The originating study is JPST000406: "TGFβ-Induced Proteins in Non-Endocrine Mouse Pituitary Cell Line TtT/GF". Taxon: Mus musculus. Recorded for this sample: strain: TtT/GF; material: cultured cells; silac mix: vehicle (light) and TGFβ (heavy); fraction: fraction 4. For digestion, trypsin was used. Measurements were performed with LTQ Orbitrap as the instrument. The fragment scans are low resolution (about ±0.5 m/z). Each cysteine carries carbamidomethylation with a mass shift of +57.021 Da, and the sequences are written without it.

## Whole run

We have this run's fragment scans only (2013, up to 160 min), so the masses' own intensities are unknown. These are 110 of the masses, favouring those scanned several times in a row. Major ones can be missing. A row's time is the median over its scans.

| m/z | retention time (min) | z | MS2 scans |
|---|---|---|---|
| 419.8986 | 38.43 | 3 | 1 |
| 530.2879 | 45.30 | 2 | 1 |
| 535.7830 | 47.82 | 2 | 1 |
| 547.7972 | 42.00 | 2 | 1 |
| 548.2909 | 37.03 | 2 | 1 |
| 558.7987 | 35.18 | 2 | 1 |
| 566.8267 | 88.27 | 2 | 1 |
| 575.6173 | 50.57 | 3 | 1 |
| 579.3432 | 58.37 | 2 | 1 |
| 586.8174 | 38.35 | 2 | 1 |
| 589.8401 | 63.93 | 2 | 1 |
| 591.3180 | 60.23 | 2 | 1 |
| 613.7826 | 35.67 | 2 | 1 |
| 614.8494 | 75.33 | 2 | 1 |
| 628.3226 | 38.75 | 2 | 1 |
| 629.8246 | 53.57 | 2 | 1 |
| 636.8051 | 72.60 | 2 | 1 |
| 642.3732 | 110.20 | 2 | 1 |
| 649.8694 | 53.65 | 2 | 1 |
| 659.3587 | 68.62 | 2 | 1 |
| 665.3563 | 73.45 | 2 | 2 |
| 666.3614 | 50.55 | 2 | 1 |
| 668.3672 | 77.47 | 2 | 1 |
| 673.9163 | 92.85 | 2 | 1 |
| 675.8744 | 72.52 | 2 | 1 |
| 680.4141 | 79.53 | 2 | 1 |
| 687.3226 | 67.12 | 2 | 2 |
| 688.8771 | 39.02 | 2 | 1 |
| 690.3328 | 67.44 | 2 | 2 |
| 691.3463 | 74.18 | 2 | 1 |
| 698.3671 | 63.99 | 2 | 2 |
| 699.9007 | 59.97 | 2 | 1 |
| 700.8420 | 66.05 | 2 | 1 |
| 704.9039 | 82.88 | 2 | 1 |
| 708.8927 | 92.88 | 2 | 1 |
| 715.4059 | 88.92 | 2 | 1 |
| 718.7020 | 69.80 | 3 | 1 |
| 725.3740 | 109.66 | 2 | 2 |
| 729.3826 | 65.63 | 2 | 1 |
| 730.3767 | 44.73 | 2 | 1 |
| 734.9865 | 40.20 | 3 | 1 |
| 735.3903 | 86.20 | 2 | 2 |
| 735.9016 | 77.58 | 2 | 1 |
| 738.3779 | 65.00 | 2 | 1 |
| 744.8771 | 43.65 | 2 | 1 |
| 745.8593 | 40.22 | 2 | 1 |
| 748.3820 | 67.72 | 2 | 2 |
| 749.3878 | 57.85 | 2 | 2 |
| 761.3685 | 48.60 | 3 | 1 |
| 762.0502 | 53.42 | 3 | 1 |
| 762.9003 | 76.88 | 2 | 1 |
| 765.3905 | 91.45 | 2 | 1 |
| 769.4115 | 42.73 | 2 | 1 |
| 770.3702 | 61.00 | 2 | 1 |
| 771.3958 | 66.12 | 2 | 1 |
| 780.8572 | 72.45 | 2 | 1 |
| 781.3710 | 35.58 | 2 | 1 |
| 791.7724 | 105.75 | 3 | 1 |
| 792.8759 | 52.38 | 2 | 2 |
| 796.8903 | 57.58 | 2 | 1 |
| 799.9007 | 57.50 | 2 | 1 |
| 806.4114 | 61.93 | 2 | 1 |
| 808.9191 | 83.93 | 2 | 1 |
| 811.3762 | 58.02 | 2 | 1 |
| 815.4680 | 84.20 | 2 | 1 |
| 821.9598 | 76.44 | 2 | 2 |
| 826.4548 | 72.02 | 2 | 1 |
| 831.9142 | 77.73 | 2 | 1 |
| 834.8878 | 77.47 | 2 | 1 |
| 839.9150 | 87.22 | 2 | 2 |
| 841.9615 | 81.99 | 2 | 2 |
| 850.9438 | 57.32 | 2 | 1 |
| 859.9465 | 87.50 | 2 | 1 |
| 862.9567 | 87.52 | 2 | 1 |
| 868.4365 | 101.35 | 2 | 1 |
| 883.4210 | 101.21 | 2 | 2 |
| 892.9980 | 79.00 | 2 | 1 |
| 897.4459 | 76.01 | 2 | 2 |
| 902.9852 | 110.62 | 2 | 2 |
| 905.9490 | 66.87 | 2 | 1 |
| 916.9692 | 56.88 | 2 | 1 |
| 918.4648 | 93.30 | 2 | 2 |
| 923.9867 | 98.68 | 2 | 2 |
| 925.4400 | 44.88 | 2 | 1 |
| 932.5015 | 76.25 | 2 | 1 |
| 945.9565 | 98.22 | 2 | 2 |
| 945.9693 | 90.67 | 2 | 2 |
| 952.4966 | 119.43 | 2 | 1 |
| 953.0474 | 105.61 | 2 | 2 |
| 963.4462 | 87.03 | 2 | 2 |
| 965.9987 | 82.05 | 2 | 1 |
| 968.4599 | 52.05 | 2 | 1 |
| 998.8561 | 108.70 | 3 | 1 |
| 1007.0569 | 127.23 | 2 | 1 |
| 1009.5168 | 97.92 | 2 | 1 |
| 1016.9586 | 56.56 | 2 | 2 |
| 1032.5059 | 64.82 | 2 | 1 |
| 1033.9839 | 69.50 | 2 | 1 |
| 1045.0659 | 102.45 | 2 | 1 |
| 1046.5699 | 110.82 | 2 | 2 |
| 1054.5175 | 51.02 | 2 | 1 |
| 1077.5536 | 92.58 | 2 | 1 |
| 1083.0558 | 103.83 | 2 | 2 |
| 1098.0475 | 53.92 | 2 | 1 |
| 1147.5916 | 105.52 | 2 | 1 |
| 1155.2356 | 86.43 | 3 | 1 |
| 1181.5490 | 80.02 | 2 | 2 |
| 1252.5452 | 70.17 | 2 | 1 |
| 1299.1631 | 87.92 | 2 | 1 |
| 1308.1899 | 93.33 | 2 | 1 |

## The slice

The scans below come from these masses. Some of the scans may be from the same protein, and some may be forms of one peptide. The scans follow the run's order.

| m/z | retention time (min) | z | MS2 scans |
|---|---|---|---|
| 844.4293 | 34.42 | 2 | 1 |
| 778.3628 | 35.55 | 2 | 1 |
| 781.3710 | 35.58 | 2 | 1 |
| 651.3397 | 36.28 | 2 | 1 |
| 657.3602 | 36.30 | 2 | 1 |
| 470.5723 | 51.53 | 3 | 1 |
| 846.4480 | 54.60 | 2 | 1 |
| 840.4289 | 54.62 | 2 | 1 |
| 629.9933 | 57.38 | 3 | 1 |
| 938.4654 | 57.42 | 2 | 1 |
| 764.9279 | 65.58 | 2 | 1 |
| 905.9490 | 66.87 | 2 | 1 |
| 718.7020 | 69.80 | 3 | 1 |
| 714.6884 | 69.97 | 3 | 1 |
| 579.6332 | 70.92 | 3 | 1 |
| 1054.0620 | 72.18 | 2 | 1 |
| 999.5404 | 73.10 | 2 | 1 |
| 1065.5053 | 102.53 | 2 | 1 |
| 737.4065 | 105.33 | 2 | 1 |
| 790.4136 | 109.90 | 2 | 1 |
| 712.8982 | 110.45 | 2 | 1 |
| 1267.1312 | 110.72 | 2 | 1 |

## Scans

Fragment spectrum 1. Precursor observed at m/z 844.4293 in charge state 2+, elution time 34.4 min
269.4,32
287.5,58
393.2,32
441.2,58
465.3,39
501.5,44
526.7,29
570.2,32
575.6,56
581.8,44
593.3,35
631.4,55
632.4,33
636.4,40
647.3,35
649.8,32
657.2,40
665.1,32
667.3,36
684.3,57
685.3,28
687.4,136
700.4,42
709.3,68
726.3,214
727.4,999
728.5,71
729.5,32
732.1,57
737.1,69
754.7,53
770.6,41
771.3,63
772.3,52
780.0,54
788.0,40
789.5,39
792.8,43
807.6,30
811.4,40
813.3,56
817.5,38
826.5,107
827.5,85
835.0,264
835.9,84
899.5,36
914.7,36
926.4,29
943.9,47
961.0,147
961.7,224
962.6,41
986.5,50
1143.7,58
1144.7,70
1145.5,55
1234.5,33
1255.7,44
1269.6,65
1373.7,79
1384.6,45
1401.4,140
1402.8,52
Call: NTVTQSASGDPEVDK(+6.02)K(+6.02)
Estimated confidence: 0.99
Not ruled out: -
Peak annotations:
501.5: y4
631.4: b6
684.3: b7-H2O
687.4: y13^2+
727.4: y6
728.5: y6 13C
737.1: y14^2+
771.3: b8-H2O
789.5: b8
899.5: y8
961.7: b10
962.6: b10 13C
986.5: y9
1144.7: y11
1145.5: y11 13C
1255.7: y12-NH3
1269.6: b13-NH3
1384.6: b14-NH3
1401.4: b14

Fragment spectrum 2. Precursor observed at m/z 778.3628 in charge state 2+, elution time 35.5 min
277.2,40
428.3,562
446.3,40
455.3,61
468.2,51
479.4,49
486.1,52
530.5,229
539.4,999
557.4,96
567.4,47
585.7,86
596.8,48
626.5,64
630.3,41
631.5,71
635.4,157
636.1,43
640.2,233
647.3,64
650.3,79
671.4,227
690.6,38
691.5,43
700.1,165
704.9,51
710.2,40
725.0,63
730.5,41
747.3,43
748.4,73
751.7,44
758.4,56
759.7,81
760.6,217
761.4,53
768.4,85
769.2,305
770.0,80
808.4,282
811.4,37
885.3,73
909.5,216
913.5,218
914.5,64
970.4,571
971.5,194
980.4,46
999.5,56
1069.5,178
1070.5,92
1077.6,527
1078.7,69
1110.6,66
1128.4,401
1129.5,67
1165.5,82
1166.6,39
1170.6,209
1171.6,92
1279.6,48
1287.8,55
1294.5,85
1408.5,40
Call: FESDPATHNEPGVR
Estimated confidence: 0.99
Not ruled out: -
Peak annotations:
277.2: b2
428.3: y4
455.3: y8^2+
479.4: b4
530.5: y10-H2O^2+
539.4: y10^2+ or y5-H2O
557.4: y5
596.8: y11^2+
630.3: b6-NH3
640.2: y12^2+
647.3: b6
671.4: y6
704.9: y13^2+
730.5: b7-H2O
748.4: b7
769.2: precursor-H2O^2+
808.4: y7
885.3: b8
909.5: y8
999.5: b9
1077.6: y10
1078.7: y10 13C
1110.6: b10-H2O
1128.4: b10
1129.5: b10 13C
1279.6: y12

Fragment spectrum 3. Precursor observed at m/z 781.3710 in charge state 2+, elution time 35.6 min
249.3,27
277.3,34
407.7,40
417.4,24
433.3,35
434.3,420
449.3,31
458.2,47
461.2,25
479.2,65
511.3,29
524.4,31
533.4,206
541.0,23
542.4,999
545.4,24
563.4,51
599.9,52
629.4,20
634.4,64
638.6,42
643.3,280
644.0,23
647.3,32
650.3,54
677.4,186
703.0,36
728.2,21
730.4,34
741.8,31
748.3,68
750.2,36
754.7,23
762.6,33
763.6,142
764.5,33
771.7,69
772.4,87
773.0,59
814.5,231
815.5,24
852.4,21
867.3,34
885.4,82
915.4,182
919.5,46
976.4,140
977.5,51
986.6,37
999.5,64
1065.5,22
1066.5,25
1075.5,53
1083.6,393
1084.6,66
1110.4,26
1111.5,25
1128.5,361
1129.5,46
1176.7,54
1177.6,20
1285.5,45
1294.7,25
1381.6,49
Compared with scan 2, the neutral mass is about 6.02 Da heavier. Recurring here: that scan's b2, b4, b6, b7, b8, b9 and b10. Moved by the same mass: that scan's y4 to 434.3, y5 to 563.4, y6 to 677.4, y7 to 814.5, y8 to 915.4.
Call: FESDPATHNEPGVR(+6.02)
Estimated confidence: 0.99
Not ruled out: -
Peak annotations:
249.3: a2
277.3: b2
407.7: y7^2+
434.3: y4
458.2: y8^2+
461.2: b4-H2O
479.2: b4
533.4: y10-H2O^2+
542.4: y10^2+
545.4: y5-H2O
563.4: y5
599.9: y11^2+
629.4: b6-H2O
643.3: y12^2+
647.3: b6
677.4: y6
730.4: b7-H2O
748.3: b7
772.4: precursor-H2O^2+
814.5: y7
815.5: y7 13C
867.3: b8-H2O
885.4: b8
915.4: y8
986.6: y9
999.5: b9
1065.5: y10-H2O
1066.5: y10-NH3
1083.6: y10
1084.6: y10 13C
1110.4: b10-H2O
1128.5: b10
1129.5: b10 13C
1381.6: b13

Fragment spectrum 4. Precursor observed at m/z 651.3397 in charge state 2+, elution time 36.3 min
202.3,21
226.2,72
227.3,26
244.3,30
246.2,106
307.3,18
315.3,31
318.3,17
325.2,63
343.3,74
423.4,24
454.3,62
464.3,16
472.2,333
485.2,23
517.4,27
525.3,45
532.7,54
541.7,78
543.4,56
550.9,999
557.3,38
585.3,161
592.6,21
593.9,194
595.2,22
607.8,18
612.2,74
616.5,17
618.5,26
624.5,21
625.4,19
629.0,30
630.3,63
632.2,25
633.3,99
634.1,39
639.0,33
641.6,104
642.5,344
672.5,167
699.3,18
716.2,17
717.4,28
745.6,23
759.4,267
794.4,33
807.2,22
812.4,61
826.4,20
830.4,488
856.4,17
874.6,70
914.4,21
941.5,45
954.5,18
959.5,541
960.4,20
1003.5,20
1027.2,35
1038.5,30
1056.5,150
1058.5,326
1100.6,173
Call: DKVEASSLPEAR
Estimated confidence: 0.99
Not ruled out: -
Peak annotations:
226.2: b2-H2O
244.3: b2
246.2: y2
315.3: a3
325.2: b3-H2O
343.3: b3
472.2: b4 or y4
525.3: b5-H2O
543.4: b5
585.3: y5
593.9: y11^2+
630.3: b6
642.5: precursor-H2O^2+
672.5: y6
717.4: b7
759.4: y7
830.4: y8
941.5: y9-H2O
959.5: y9
960.4: y9 13C
1038.5: b10-H2O
1056.5: b10
1058.5: y10

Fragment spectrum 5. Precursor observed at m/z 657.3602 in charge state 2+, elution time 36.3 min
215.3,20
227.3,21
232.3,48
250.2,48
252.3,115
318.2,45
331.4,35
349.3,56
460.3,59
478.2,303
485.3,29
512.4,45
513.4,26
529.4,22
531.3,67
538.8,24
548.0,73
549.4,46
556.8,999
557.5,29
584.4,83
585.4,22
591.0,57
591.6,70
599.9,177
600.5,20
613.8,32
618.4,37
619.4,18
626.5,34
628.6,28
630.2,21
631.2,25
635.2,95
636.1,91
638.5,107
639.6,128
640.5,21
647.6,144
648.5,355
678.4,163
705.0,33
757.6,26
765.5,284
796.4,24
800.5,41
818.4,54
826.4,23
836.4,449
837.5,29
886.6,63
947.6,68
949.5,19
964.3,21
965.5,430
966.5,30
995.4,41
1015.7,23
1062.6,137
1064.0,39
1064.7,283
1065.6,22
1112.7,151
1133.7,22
Call: DK(+6.02)VEASSLPEAR(+6.02)
Estimated confidence: 0.99
Not ruled out: -
Peak annotations:
250.2: b2
252.3: y2
349.3: b3
478.2: y4 or b4
531.3: b5-H2O
549.4: b5
599.9: y11^2+
618.4: b6-H2O
648.5: precursor-H2O^2+
678.4: y6
765.5: y7
836.4: y8
837.5: y8 13C
947.6: y9-H2O
965.5: y9
966.5: y9 13C
1062.6: b10
1064.7: y10
1065.6: y10 13C
1133.7: b11

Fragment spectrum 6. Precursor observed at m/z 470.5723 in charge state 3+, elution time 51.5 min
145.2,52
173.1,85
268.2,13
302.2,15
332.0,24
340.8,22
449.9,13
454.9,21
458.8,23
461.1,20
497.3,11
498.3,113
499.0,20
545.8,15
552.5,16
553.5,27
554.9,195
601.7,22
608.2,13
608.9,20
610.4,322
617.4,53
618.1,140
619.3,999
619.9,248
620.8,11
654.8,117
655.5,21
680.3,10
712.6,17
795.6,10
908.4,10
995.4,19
Call: TAELSLDQFHDK(+6.02)
Estimated confidence: 0.99
Not ruled out: -
Peak annotations:
145.2: a2
173.1: b2
340.8: y5^2+
454.9: y7^2+
498.3: y8^2+
554.9: y9^2+
610.4: y10-H2O^2+
619.3: y10^2+
654.8: y11^2+

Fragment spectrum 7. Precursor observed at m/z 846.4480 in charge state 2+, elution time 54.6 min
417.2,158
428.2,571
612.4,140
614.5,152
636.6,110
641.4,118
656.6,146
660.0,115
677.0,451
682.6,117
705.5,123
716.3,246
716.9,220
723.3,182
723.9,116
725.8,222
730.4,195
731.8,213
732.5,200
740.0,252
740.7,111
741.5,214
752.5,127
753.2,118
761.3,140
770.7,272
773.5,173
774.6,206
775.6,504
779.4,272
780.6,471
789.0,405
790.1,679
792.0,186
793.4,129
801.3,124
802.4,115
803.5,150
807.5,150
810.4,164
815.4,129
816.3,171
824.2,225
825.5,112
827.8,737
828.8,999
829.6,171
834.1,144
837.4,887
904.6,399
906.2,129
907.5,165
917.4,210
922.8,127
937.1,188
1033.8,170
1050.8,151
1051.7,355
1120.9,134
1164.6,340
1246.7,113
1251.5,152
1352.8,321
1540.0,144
Call: LPETSLFETEETR(+6.02)K(+6.02)
Estimated confidence: 0.99
Not ruled out: -
Peak annotations:
641.4: b6
677.0: y11^2+
741.5: y12^2+
775.6: y6
790.1: y13^2+
837.4: precursor-H2O^2+
904.6: y7
917.4: b8
1051.7: y8
1164.6: y9
1251.5: y10
1352.8: y11
1540.0: b13

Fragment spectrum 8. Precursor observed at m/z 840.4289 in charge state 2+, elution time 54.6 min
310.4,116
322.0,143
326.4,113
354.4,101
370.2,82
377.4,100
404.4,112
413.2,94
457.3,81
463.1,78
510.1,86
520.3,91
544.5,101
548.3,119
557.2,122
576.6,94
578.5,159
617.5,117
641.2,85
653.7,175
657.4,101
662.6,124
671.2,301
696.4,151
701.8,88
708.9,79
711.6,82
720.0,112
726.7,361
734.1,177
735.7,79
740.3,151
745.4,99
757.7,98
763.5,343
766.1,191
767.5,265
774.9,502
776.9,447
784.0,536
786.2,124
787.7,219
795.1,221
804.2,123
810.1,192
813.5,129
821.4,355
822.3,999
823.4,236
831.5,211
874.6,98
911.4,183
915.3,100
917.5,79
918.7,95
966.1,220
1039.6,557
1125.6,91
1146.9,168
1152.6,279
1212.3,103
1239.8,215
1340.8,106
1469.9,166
Relative to scan 7, this peptide measures about 12.04 Da lighter. The peaks in common include scan 7's b8. Shifted by that mass, divided by the ion's charge: scan 7's y6 to 763.5, y8 to 1039.6, y9 to 1152.6, y11 to 1340.8, y11^2+ to 671.2.
Call: LPETSLFETEETRK
Estimated confidence: 0.99
Not ruled out: -
Peak annotations:
404.4: y3
413.2: a4
520.3: y8^2+
671.2: y11^2+
726.7: y12-H2O^2+
735.7: y12^2+
763.5: y6
774.9: y13-H2O^2+
784.0: y13^2+
831.5: precursor-H2O^2+
917.5: b8
1039.6: y8
1152.6: y9
1340.8: y11

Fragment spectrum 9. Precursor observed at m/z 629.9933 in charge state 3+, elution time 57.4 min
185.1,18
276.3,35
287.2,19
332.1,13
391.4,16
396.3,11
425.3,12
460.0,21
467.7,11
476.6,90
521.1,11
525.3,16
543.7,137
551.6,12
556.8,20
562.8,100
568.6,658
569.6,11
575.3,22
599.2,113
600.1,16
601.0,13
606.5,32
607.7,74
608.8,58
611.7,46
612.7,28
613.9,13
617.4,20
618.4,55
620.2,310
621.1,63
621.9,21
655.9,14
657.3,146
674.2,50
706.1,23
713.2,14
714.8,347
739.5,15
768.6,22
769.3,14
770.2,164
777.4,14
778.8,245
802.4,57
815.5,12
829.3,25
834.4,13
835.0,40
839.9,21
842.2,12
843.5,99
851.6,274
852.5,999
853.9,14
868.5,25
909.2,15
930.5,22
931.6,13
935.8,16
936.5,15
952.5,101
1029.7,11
Call: ALFQDVQK(+6.02)PSQDEWGK(+6.02)
Estimated confidence: 0.99
Not ruled out: -
Peak annotations:
476.6: y8^2+
543.7: y9^2+
562.8: y14-H2O^3+
568.6: y14^3+
575.3: b5
599.2: y10-H2O^2+ or y10-NH3^2+
606.5: y15^3+
607.7: y10^2+
657.3: y11^2+ or b6-NH3
674.2: b6
714.8: y12^2+
770.2: y13-H2O^2+ or y13-NH3^2+
778.8: y13^2+
802.4: b7
839.9: b14^2+
843.5: y14-H2O^2+
852.5: y14^2+
868.5: b15^2+
952.5: y8

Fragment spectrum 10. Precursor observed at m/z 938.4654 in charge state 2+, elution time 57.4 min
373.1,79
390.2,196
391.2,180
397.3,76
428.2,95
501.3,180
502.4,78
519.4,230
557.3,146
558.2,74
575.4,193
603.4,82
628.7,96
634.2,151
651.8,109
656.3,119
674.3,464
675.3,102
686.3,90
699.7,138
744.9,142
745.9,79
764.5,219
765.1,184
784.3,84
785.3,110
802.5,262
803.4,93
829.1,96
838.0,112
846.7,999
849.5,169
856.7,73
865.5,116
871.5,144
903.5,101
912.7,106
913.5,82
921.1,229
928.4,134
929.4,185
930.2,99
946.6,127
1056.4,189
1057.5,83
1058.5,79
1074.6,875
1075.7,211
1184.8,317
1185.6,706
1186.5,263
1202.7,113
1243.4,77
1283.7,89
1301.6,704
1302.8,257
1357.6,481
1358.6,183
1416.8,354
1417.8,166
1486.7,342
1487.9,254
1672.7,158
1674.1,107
Compared with scan 9, the neutral mass is about 12.04 Da lighter. Recurring here: scan 9's b5, b6 and b7. Shifted by that mass, divided by the ion's charge: scan 9's y14^2+ to 846.7.
Call: ALFQDVQKPSQDEWGK
Estimated confidence: 0.99
Not ruled out: -
Peak annotations:
373.1: y3-NH3
390.2: y3
501.3: y4-H2O
519.4: y4
557.3: b5-H2O
575.4: b5
634.2: y5
656.3: b6-H2O
674.3: b6
675.3: b6 13C
784.3: b7-H2O
785.3: b7-NH3
802.5: b7
803.4: b7 13C
846.7: y14^2+
849.5: y7
865.5: b15^2+
928.4: y8-H2O
946.6: y8
1056.4: y9-H2O
1057.5: y9-H2O 13C
1074.6: y9
1075.7: y9 13C
1185.6: y10-NH3
1186.5: y10-NH3 13C
1202.7: y10
1283.7: y11-H2O
1301.6: y11
1302.8: y11 13C
1357.6: b12
1358.6: b12 13C
1416.8: y12
1417.8: y12 13C
1486.7: b13
1487.9: b13 13C
1672.7: b14

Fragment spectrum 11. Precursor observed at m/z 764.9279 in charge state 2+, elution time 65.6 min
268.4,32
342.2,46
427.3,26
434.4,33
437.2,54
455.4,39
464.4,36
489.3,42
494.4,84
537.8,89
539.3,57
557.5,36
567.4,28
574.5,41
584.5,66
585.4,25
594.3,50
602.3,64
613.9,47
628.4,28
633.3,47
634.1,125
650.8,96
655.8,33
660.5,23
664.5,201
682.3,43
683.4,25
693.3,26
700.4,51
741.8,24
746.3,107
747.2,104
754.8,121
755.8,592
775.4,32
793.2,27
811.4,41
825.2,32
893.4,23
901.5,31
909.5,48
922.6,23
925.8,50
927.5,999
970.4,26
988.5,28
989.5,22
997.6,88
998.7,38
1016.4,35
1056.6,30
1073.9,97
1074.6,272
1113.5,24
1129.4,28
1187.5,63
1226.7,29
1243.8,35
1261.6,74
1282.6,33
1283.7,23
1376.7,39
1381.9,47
Call: EVLLFPAMK(+6.02)PEDK(+6.02)
Estimated confidence: 0.99
Not ruled out: -
Peak annotations:
342.2: b3
427.3: a4
437.2: b4-H2O
464.4: y8^2+
494.4: y4
537.8: y9^2+
594.3: y10^2+
602.3: b5
628.4: y5
650.8: y11^2+
700.4: y12^2+
755.8: precursor-H2O^2+
901.5: b8
909.5: y8-H2O
927.5: y8
1056.6: y9-H2O
1074.6: y9
1187.5: y10
1243.8: b11-H2O
1261.6: b11
1282.6: y11-H2O
1376.7: b12
1381.9: y12-H2O

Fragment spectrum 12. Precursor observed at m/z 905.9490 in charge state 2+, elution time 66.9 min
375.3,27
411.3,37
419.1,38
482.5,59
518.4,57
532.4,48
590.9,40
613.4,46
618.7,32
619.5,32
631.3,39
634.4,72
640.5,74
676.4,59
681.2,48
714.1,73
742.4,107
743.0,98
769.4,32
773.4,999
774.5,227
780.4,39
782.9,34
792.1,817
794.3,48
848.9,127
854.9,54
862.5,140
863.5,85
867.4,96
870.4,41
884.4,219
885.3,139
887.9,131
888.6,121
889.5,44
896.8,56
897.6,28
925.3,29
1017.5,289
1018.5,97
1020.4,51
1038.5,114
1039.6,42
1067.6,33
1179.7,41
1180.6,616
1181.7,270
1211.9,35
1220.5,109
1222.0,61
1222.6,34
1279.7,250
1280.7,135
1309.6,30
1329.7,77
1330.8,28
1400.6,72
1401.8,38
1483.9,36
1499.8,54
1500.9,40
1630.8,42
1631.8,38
Call: IDVGFVYDEPGHAVMR(+6.02)
Estimated confidence: 0.99
Not ruled out: -
Peak annotations:
411.3: y3
532.4: b5
590.9: y10^2+
613.4: b6-H2O
631.3: b6
640.5: y11^2+
676.4: y6
714.1: y12^2+
742.4: y13^2+
773.4: y7
774.5: y7 13C
792.1: y14^2+
794.3: b7
1017.5: y9
1018.5: y9 13C
1038.5: b9
1039.6: b9 13C
1180.6: y10
1181.7: y10 13C
1279.7: y11
1280.7: y11 13C
1329.7: b12
1330.8: b12 13C
1400.6: b13
1401.8: b13 13C
1483.9: y13
1499.8: b14
1500.9: b14 13C
1630.8: b15
1631.8: b15 13C

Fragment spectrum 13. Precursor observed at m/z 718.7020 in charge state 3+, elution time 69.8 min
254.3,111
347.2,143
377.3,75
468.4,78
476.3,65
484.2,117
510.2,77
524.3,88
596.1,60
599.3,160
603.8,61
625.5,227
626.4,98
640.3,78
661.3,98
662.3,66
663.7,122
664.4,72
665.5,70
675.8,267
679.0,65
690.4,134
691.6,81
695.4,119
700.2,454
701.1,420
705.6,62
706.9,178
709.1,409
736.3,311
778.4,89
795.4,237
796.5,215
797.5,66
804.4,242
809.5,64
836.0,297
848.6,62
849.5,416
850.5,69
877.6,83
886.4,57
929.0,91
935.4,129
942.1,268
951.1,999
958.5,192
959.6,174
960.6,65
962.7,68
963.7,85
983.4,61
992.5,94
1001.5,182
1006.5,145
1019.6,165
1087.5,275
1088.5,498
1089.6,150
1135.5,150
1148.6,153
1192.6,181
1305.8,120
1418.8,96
Call: ER(+6.02)VEAVNMAEGIIHDTETK(+6.02)
Estimated confidence: 0.99
Not ruled out: -
Peak annotations:
254.3: y2
468.4: b8^2+
484.2: y4
510.2: y9^2+
599.3: y5
675.8: y12^2+ or y18^3+
690.4: b6
736.3: y6
778.4: b14^2+
804.4: b7
836.0: b15^2+
849.5: y7
850.5: y7 13C
877.6: b16-H2O^2+
886.4: b16^2+
935.4: b8
942.1: b17-H2O^2+
951.1: b17^2+
992.5: b18-H2O^2+
1001.5: b18^2+
1006.5: b9
1019.6: y9
1135.5: b10
1148.6: y10
1192.6: b11
1305.8: b12
1418.8: b13

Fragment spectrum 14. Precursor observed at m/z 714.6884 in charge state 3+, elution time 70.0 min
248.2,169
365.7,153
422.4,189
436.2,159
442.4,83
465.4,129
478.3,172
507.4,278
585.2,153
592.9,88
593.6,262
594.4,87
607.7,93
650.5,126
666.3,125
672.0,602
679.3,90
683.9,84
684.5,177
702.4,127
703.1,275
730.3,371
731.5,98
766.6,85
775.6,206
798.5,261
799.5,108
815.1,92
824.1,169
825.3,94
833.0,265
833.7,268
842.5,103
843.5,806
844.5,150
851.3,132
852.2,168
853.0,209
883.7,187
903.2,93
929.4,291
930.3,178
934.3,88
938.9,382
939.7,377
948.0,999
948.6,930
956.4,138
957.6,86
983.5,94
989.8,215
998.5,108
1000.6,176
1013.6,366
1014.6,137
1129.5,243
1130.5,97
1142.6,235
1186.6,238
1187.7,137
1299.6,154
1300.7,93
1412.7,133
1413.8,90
Call: ERVEAVNMAEGIIHDTETK
Estimated confidence: 0.99
Not ruled out: -
Peak annotations:
248.2: y2
365.7: y6^2+
422.4: y7^2+
465.4: b8^2+
478.3: y4
507.4: y9^2+
607.7: y11^2+
650.5: b12^2+
672.0: y18^3+
684.5: b6
730.3: y6 or y13^2+
766.6: b14-H2O^2+
775.6: b14^2+
798.5: b7
799.5: b7 13C
815.1: y15^2+
824.1: b15-H2O^2+
833.0: b15^2+
843.5: y7
844.5: y7 13C
883.7: b16^2+
929.4: b8 or y17^2+
938.9: b17-H2O^2+
948.0: b17^2+
956.4: y8
957.6: y8 13C
1000.6: b9
1013.6: y9
1014.6: y9 13C
1129.5: b10
1130.5: b10 13C
1142.6: y10
1186.6: b11
1187.7: b11 13C
1299.6: b12
1300.7: b12 13C
1412.7: b13
1413.8: b13 13C

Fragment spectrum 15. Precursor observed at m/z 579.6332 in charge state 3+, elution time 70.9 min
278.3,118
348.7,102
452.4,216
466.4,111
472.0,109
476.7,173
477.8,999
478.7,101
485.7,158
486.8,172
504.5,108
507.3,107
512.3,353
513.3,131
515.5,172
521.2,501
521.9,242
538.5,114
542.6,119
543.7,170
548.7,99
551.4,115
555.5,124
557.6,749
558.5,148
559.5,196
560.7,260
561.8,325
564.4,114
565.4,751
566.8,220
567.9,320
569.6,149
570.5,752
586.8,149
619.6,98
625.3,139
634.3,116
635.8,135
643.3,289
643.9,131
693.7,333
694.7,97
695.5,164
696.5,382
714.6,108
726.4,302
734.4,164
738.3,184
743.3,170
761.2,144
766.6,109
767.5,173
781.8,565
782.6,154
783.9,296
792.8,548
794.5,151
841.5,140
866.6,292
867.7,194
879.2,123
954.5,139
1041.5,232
Call: MAAPWWRAAFFGIGR
Estimated confidence: 0.85
Not ruled out: anything else, probability 0.15
Peak annotations:
521.2: b9^2+
696.5: y6
743.3: b6
767.5: y7
781.8: b14^2+
1041.5: b9

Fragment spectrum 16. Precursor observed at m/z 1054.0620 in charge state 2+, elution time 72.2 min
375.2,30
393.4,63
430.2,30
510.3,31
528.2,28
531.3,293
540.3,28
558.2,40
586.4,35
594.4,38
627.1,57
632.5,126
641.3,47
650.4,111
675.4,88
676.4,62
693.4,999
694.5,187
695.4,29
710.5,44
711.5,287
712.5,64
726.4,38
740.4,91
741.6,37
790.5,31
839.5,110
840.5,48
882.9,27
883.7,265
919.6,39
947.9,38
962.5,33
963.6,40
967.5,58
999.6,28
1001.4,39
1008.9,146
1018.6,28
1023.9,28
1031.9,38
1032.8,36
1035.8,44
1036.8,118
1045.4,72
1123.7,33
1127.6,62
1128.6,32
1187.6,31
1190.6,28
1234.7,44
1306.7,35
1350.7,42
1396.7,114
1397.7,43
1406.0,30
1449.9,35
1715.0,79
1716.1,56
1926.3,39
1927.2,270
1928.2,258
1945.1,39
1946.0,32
Call: LVEWIVVQCGPDVGR(+6.02)PDR(+6.02)
Estimated confidence: 0.99
Not ruled out: -
Peak annotations:
375.2: y3-H2O
393.4: y3
510.3: b4-H2O
528.2: b4
594.4: y5-H2O
641.3: b5
675.4: y12-H2O^2+
693.4: y6-H2O
711.5: y6
740.4: b6
741.6: b6 13C
790.5: y14^2+
839.5: b7
840.5: b7 13C
883.7: y15^2+
947.9: y16^2+
962.5: y9-H2O
963.6: y9-NH3
967.5: b8
1127.6: b9
1128.6: b9 13C
1350.7: y12-NH3
1396.7: b12
1397.7: b12 13C
1715.0: b15
1716.1: b15 13C
1927.2: b17
1928.2: b17 13C

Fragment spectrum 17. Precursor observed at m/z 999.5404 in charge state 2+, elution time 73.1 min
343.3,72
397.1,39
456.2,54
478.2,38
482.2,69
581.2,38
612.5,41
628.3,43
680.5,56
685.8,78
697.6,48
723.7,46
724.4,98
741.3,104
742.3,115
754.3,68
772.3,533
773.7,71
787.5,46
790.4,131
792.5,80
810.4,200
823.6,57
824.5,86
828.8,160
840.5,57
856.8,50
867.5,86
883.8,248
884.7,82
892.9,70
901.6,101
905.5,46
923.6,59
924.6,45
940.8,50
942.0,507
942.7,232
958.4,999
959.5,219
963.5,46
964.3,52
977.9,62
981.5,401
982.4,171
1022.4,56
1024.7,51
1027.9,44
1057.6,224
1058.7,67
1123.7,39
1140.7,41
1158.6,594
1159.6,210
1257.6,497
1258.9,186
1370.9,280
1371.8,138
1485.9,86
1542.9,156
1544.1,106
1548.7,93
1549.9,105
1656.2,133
Call: DVQIGDIVTVGECR(+6.02)PLSK(+6.02)
Estimated confidence: 0.99
Not ruled out: -
Peak annotations:
343.3: b3
456.2: b4
612.5: y5
628.3: b6
685.8: y12^2+
724.4: b7-NH3
741.3: b7
754.3: y6-H2O
772.3: y6
828.8: y15^2+
840.5: b8
901.6: y7
942.0: y17^2+
958.4: y8
959.5: y8 13C
1022.4: b10-H2O
1057.6: y9
1058.7: y9 13C
1140.7: y10-H2O
1158.6: y10
1159.6: y10 13C
1257.6: y11
1370.9: y12
1371.8: y12 13C
1485.9: y13
1542.9: y14
1548.7: b14
1549.9: b14 13C
1656.2: y15

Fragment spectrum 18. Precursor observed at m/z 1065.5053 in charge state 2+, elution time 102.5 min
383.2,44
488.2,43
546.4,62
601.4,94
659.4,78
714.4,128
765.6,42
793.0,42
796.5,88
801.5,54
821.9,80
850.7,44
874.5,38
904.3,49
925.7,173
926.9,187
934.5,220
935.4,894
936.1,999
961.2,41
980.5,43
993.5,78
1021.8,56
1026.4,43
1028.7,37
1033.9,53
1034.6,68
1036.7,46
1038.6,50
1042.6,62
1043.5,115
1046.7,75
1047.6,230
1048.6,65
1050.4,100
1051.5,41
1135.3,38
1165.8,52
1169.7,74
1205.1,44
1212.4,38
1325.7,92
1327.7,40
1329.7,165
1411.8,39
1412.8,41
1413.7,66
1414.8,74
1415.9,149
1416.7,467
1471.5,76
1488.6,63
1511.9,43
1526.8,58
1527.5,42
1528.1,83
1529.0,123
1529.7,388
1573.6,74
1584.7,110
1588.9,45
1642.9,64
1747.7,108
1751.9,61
Call: SGDPMILSCLMEHLYTEK(+6.02)
Estimated confidence: 0.99
Not ruled out: -
Peak annotations:
383.2: y3
488.2: b5
546.4: y4
601.4: b6
659.4: y5
714.4: b7
765.6: y12^2+
796.5: y6
801.5: b8
821.9: y13^2+
874.5: b15^2+
925.7: y7
926.9: y15-H2O^2+
936.1: y15^2+
993.5: y16^2+
1038.6: y8-H2O
1169.7: y9
1329.7: y10
1416.7: y11
1511.9: y12-H2O
1529.7: y12
1584.7: b14
1642.9: y13
1747.7: b15

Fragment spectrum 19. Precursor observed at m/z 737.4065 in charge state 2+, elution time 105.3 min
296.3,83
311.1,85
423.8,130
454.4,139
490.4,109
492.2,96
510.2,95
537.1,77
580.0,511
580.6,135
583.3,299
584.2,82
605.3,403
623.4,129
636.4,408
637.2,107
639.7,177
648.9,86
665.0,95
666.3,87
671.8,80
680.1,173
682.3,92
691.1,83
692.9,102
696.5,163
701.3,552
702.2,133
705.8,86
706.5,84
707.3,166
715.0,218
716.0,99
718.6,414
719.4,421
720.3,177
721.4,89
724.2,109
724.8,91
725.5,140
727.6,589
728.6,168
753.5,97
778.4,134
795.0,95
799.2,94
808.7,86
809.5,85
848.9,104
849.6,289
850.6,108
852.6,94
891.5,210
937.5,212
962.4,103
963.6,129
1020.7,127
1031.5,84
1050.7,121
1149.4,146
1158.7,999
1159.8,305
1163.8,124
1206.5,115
Call: FYIIQLLEEGSR(+6.02)
Estimated confidence: 0.99
Not ruled out: -
Peak annotations:
311.1: b2
537.1: b4
583.3: y5
584.2: y5 13C
778.4: b6
891.5: b7
937.5: y8
1020.7: b8
1050.7: y9
1163.8: y10

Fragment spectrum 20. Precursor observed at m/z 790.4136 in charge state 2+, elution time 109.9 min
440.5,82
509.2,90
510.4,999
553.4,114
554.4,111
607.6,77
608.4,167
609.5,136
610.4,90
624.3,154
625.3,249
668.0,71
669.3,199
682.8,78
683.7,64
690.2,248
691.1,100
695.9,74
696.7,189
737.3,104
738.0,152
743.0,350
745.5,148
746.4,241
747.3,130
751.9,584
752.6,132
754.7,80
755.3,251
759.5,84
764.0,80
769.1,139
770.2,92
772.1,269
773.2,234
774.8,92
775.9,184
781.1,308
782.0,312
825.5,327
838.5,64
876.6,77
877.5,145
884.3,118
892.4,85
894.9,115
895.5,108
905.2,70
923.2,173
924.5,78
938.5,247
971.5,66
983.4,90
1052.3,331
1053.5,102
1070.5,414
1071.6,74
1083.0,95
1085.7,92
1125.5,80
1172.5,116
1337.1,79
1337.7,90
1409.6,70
Call: MFESFIESVPLFK(+6.02)
Estimated confidence: 0.99
Not ruled out: -
Peak annotations:
510.4: y4
624.3: b5-H2O
737.3: b6-H2O
755.3: b6
781.1: precursor-H2O^2+
825.5: y7
884.3: b7
938.5: y8
971.5: b8
1070.5: b9
1071.6: b9 13C
1085.7: y9
1409.6: b12-H2O

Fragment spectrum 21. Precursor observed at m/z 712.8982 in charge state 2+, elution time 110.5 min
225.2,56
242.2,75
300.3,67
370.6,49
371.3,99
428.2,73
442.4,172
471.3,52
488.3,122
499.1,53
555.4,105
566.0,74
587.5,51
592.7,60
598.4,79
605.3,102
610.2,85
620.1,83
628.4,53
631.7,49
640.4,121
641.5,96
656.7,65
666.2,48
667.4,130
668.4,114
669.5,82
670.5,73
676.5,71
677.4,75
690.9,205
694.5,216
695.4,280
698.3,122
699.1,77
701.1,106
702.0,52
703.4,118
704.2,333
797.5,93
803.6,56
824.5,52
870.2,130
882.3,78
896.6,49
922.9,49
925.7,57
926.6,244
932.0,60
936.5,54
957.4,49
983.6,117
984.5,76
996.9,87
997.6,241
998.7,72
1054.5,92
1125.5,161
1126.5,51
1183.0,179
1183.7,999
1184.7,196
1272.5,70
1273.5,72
Call: IQWAEELIAAFK(+6.02)
Estimated confidence: 0.99
Not ruled out: -
Peak annotations:
225.2: b2-NH3
242.2: b2
300.3: y2
371.3: y3
428.2: b3
442.4: y4
471.3: a4
555.4: y5
628.4: b5
704.2: precursor-H2O^2+
797.5: y7
926.6: y8
983.6: b8
984.5: b8 13C
997.6: y9
998.7: y9 13C
1054.5: b9
1183.7: y10
1184.7: y10 13C

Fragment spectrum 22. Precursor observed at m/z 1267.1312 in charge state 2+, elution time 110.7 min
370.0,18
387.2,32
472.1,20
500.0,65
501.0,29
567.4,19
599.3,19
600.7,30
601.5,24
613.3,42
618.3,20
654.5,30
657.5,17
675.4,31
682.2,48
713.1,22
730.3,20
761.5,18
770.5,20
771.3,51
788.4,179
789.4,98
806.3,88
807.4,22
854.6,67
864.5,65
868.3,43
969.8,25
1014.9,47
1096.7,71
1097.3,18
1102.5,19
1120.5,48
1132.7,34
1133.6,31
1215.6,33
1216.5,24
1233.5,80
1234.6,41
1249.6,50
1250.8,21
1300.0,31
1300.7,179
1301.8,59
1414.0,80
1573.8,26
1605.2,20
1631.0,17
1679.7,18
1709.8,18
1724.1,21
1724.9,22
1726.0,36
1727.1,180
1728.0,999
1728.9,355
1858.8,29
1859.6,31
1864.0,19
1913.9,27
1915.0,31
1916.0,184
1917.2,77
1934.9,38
Call: GQGVYLGMPGCLPAYDALAGEFIK(+6.02)
Estimated confidence: 0.99
Not ruled out: -
Peak annotations:
599.3: y5
618.3: b6
675.4: b7
788.4: b8-H2O
806.3: b8
807.4: b8 13C
854.6: y8
864.5: y16^2+
969.8: y9
1014.9: y19^2+
1096.7: y20^2+
1102.5: b11-H2O
1120.5: b11
1132.7: y10
1215.6: b12-H2O
1233.5: b12
1234.6: b12 13C
1300.7: y12
1301.8: y12 13C
1414.0: y13
1573.8: y14
1679.7: b16
1709.8: y16-H2O
1728.0: y16
1728.9: y16 13C
1858.8: y17
1859.6: y17 13C
1864.0: b18
1916.0: y18
1917.2: y18 13C
1934.9: b19

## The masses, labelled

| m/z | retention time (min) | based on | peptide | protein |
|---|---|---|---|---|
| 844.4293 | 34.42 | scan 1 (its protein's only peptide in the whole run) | NTVTQSASGDPEVDK(+6.02)K(+6.02) | Eif2a (rests on one peptide) |
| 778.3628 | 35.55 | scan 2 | FESDPATHNEPGVR | Septin11 |
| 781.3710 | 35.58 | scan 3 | FESDPATHNEPGVR(+6.02) | Septin11 |
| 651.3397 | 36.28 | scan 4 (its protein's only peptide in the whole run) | DKVEASSLPEAR | Larp7 (rests on one peptide) |
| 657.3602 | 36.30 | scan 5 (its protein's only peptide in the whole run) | DK(+6.02)VEASSLPEAR(+6.02) | Larp7 (rests on one peptide) |
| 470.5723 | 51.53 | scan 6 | TAELSLDQFHDK(+6.02) | Canx |
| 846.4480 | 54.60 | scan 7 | LPETSLFETEETR(+6.02)K(+6.02) | Kars1 |
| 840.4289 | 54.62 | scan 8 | LPETSLFETEETRK | Kars1 |
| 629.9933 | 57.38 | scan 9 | ALFQDVQK(+6.02)PSQDEWGK(+6.02) | Ftl1 |
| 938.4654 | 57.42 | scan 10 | ALFQDVQKPSQDEWGK | Ftl1 |
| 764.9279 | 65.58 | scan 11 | EVLLFPAMK(+6.02)PEDK(+6.02) | Kars1 |
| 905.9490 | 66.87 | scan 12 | IDVGFVYDEPGHAVMR(+6.02) | Myof |
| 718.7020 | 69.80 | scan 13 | ER(+6.02)VEAVNMAEGIIHDTETK(+6.02) | Hspa9 |
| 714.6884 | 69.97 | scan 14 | ERVEAVNMAEGIIHDTETK | Hspa9 |
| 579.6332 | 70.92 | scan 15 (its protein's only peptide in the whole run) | MAAPWWRAAFFGIGR | Mrpl38 (rests on one peptide) |
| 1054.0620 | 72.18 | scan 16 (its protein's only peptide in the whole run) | LVEWIVVQCGPDVGR(+6.02)PDR(+6.02) | Tagln (rests on one peptide) |
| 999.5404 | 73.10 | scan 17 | DVQIGDIVTVGECR(+6.02)PLSK(+6.02) | Rps11 |
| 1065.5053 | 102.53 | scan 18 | SGDPMILSCLMEHLYTEK(+6.02) | Glg1 |
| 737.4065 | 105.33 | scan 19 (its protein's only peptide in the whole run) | FYIIQLLEEGSR(+6.02) | Parp3 (rests on one peptide) |
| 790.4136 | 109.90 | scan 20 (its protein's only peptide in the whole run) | MFESFIESVPLFK(+6.02) | Prkar2a (rests on one peptide) |
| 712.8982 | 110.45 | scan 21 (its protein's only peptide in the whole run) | IQWAEELIAAFK(+6.02) | Clybl (rests on one peptide) |
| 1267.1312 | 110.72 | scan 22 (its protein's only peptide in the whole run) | GQGVYLGMPGCLPAYDALAGEFIK(+6.02) | Erp29 (rests on one peptide) |

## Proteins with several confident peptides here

- Scans 7, 8 and 11: 2 peptides of Lysine--tRNA ligase (Kars1, Q99MN1). These scans cover residues 406-419 and 564-576 of its 595 residues.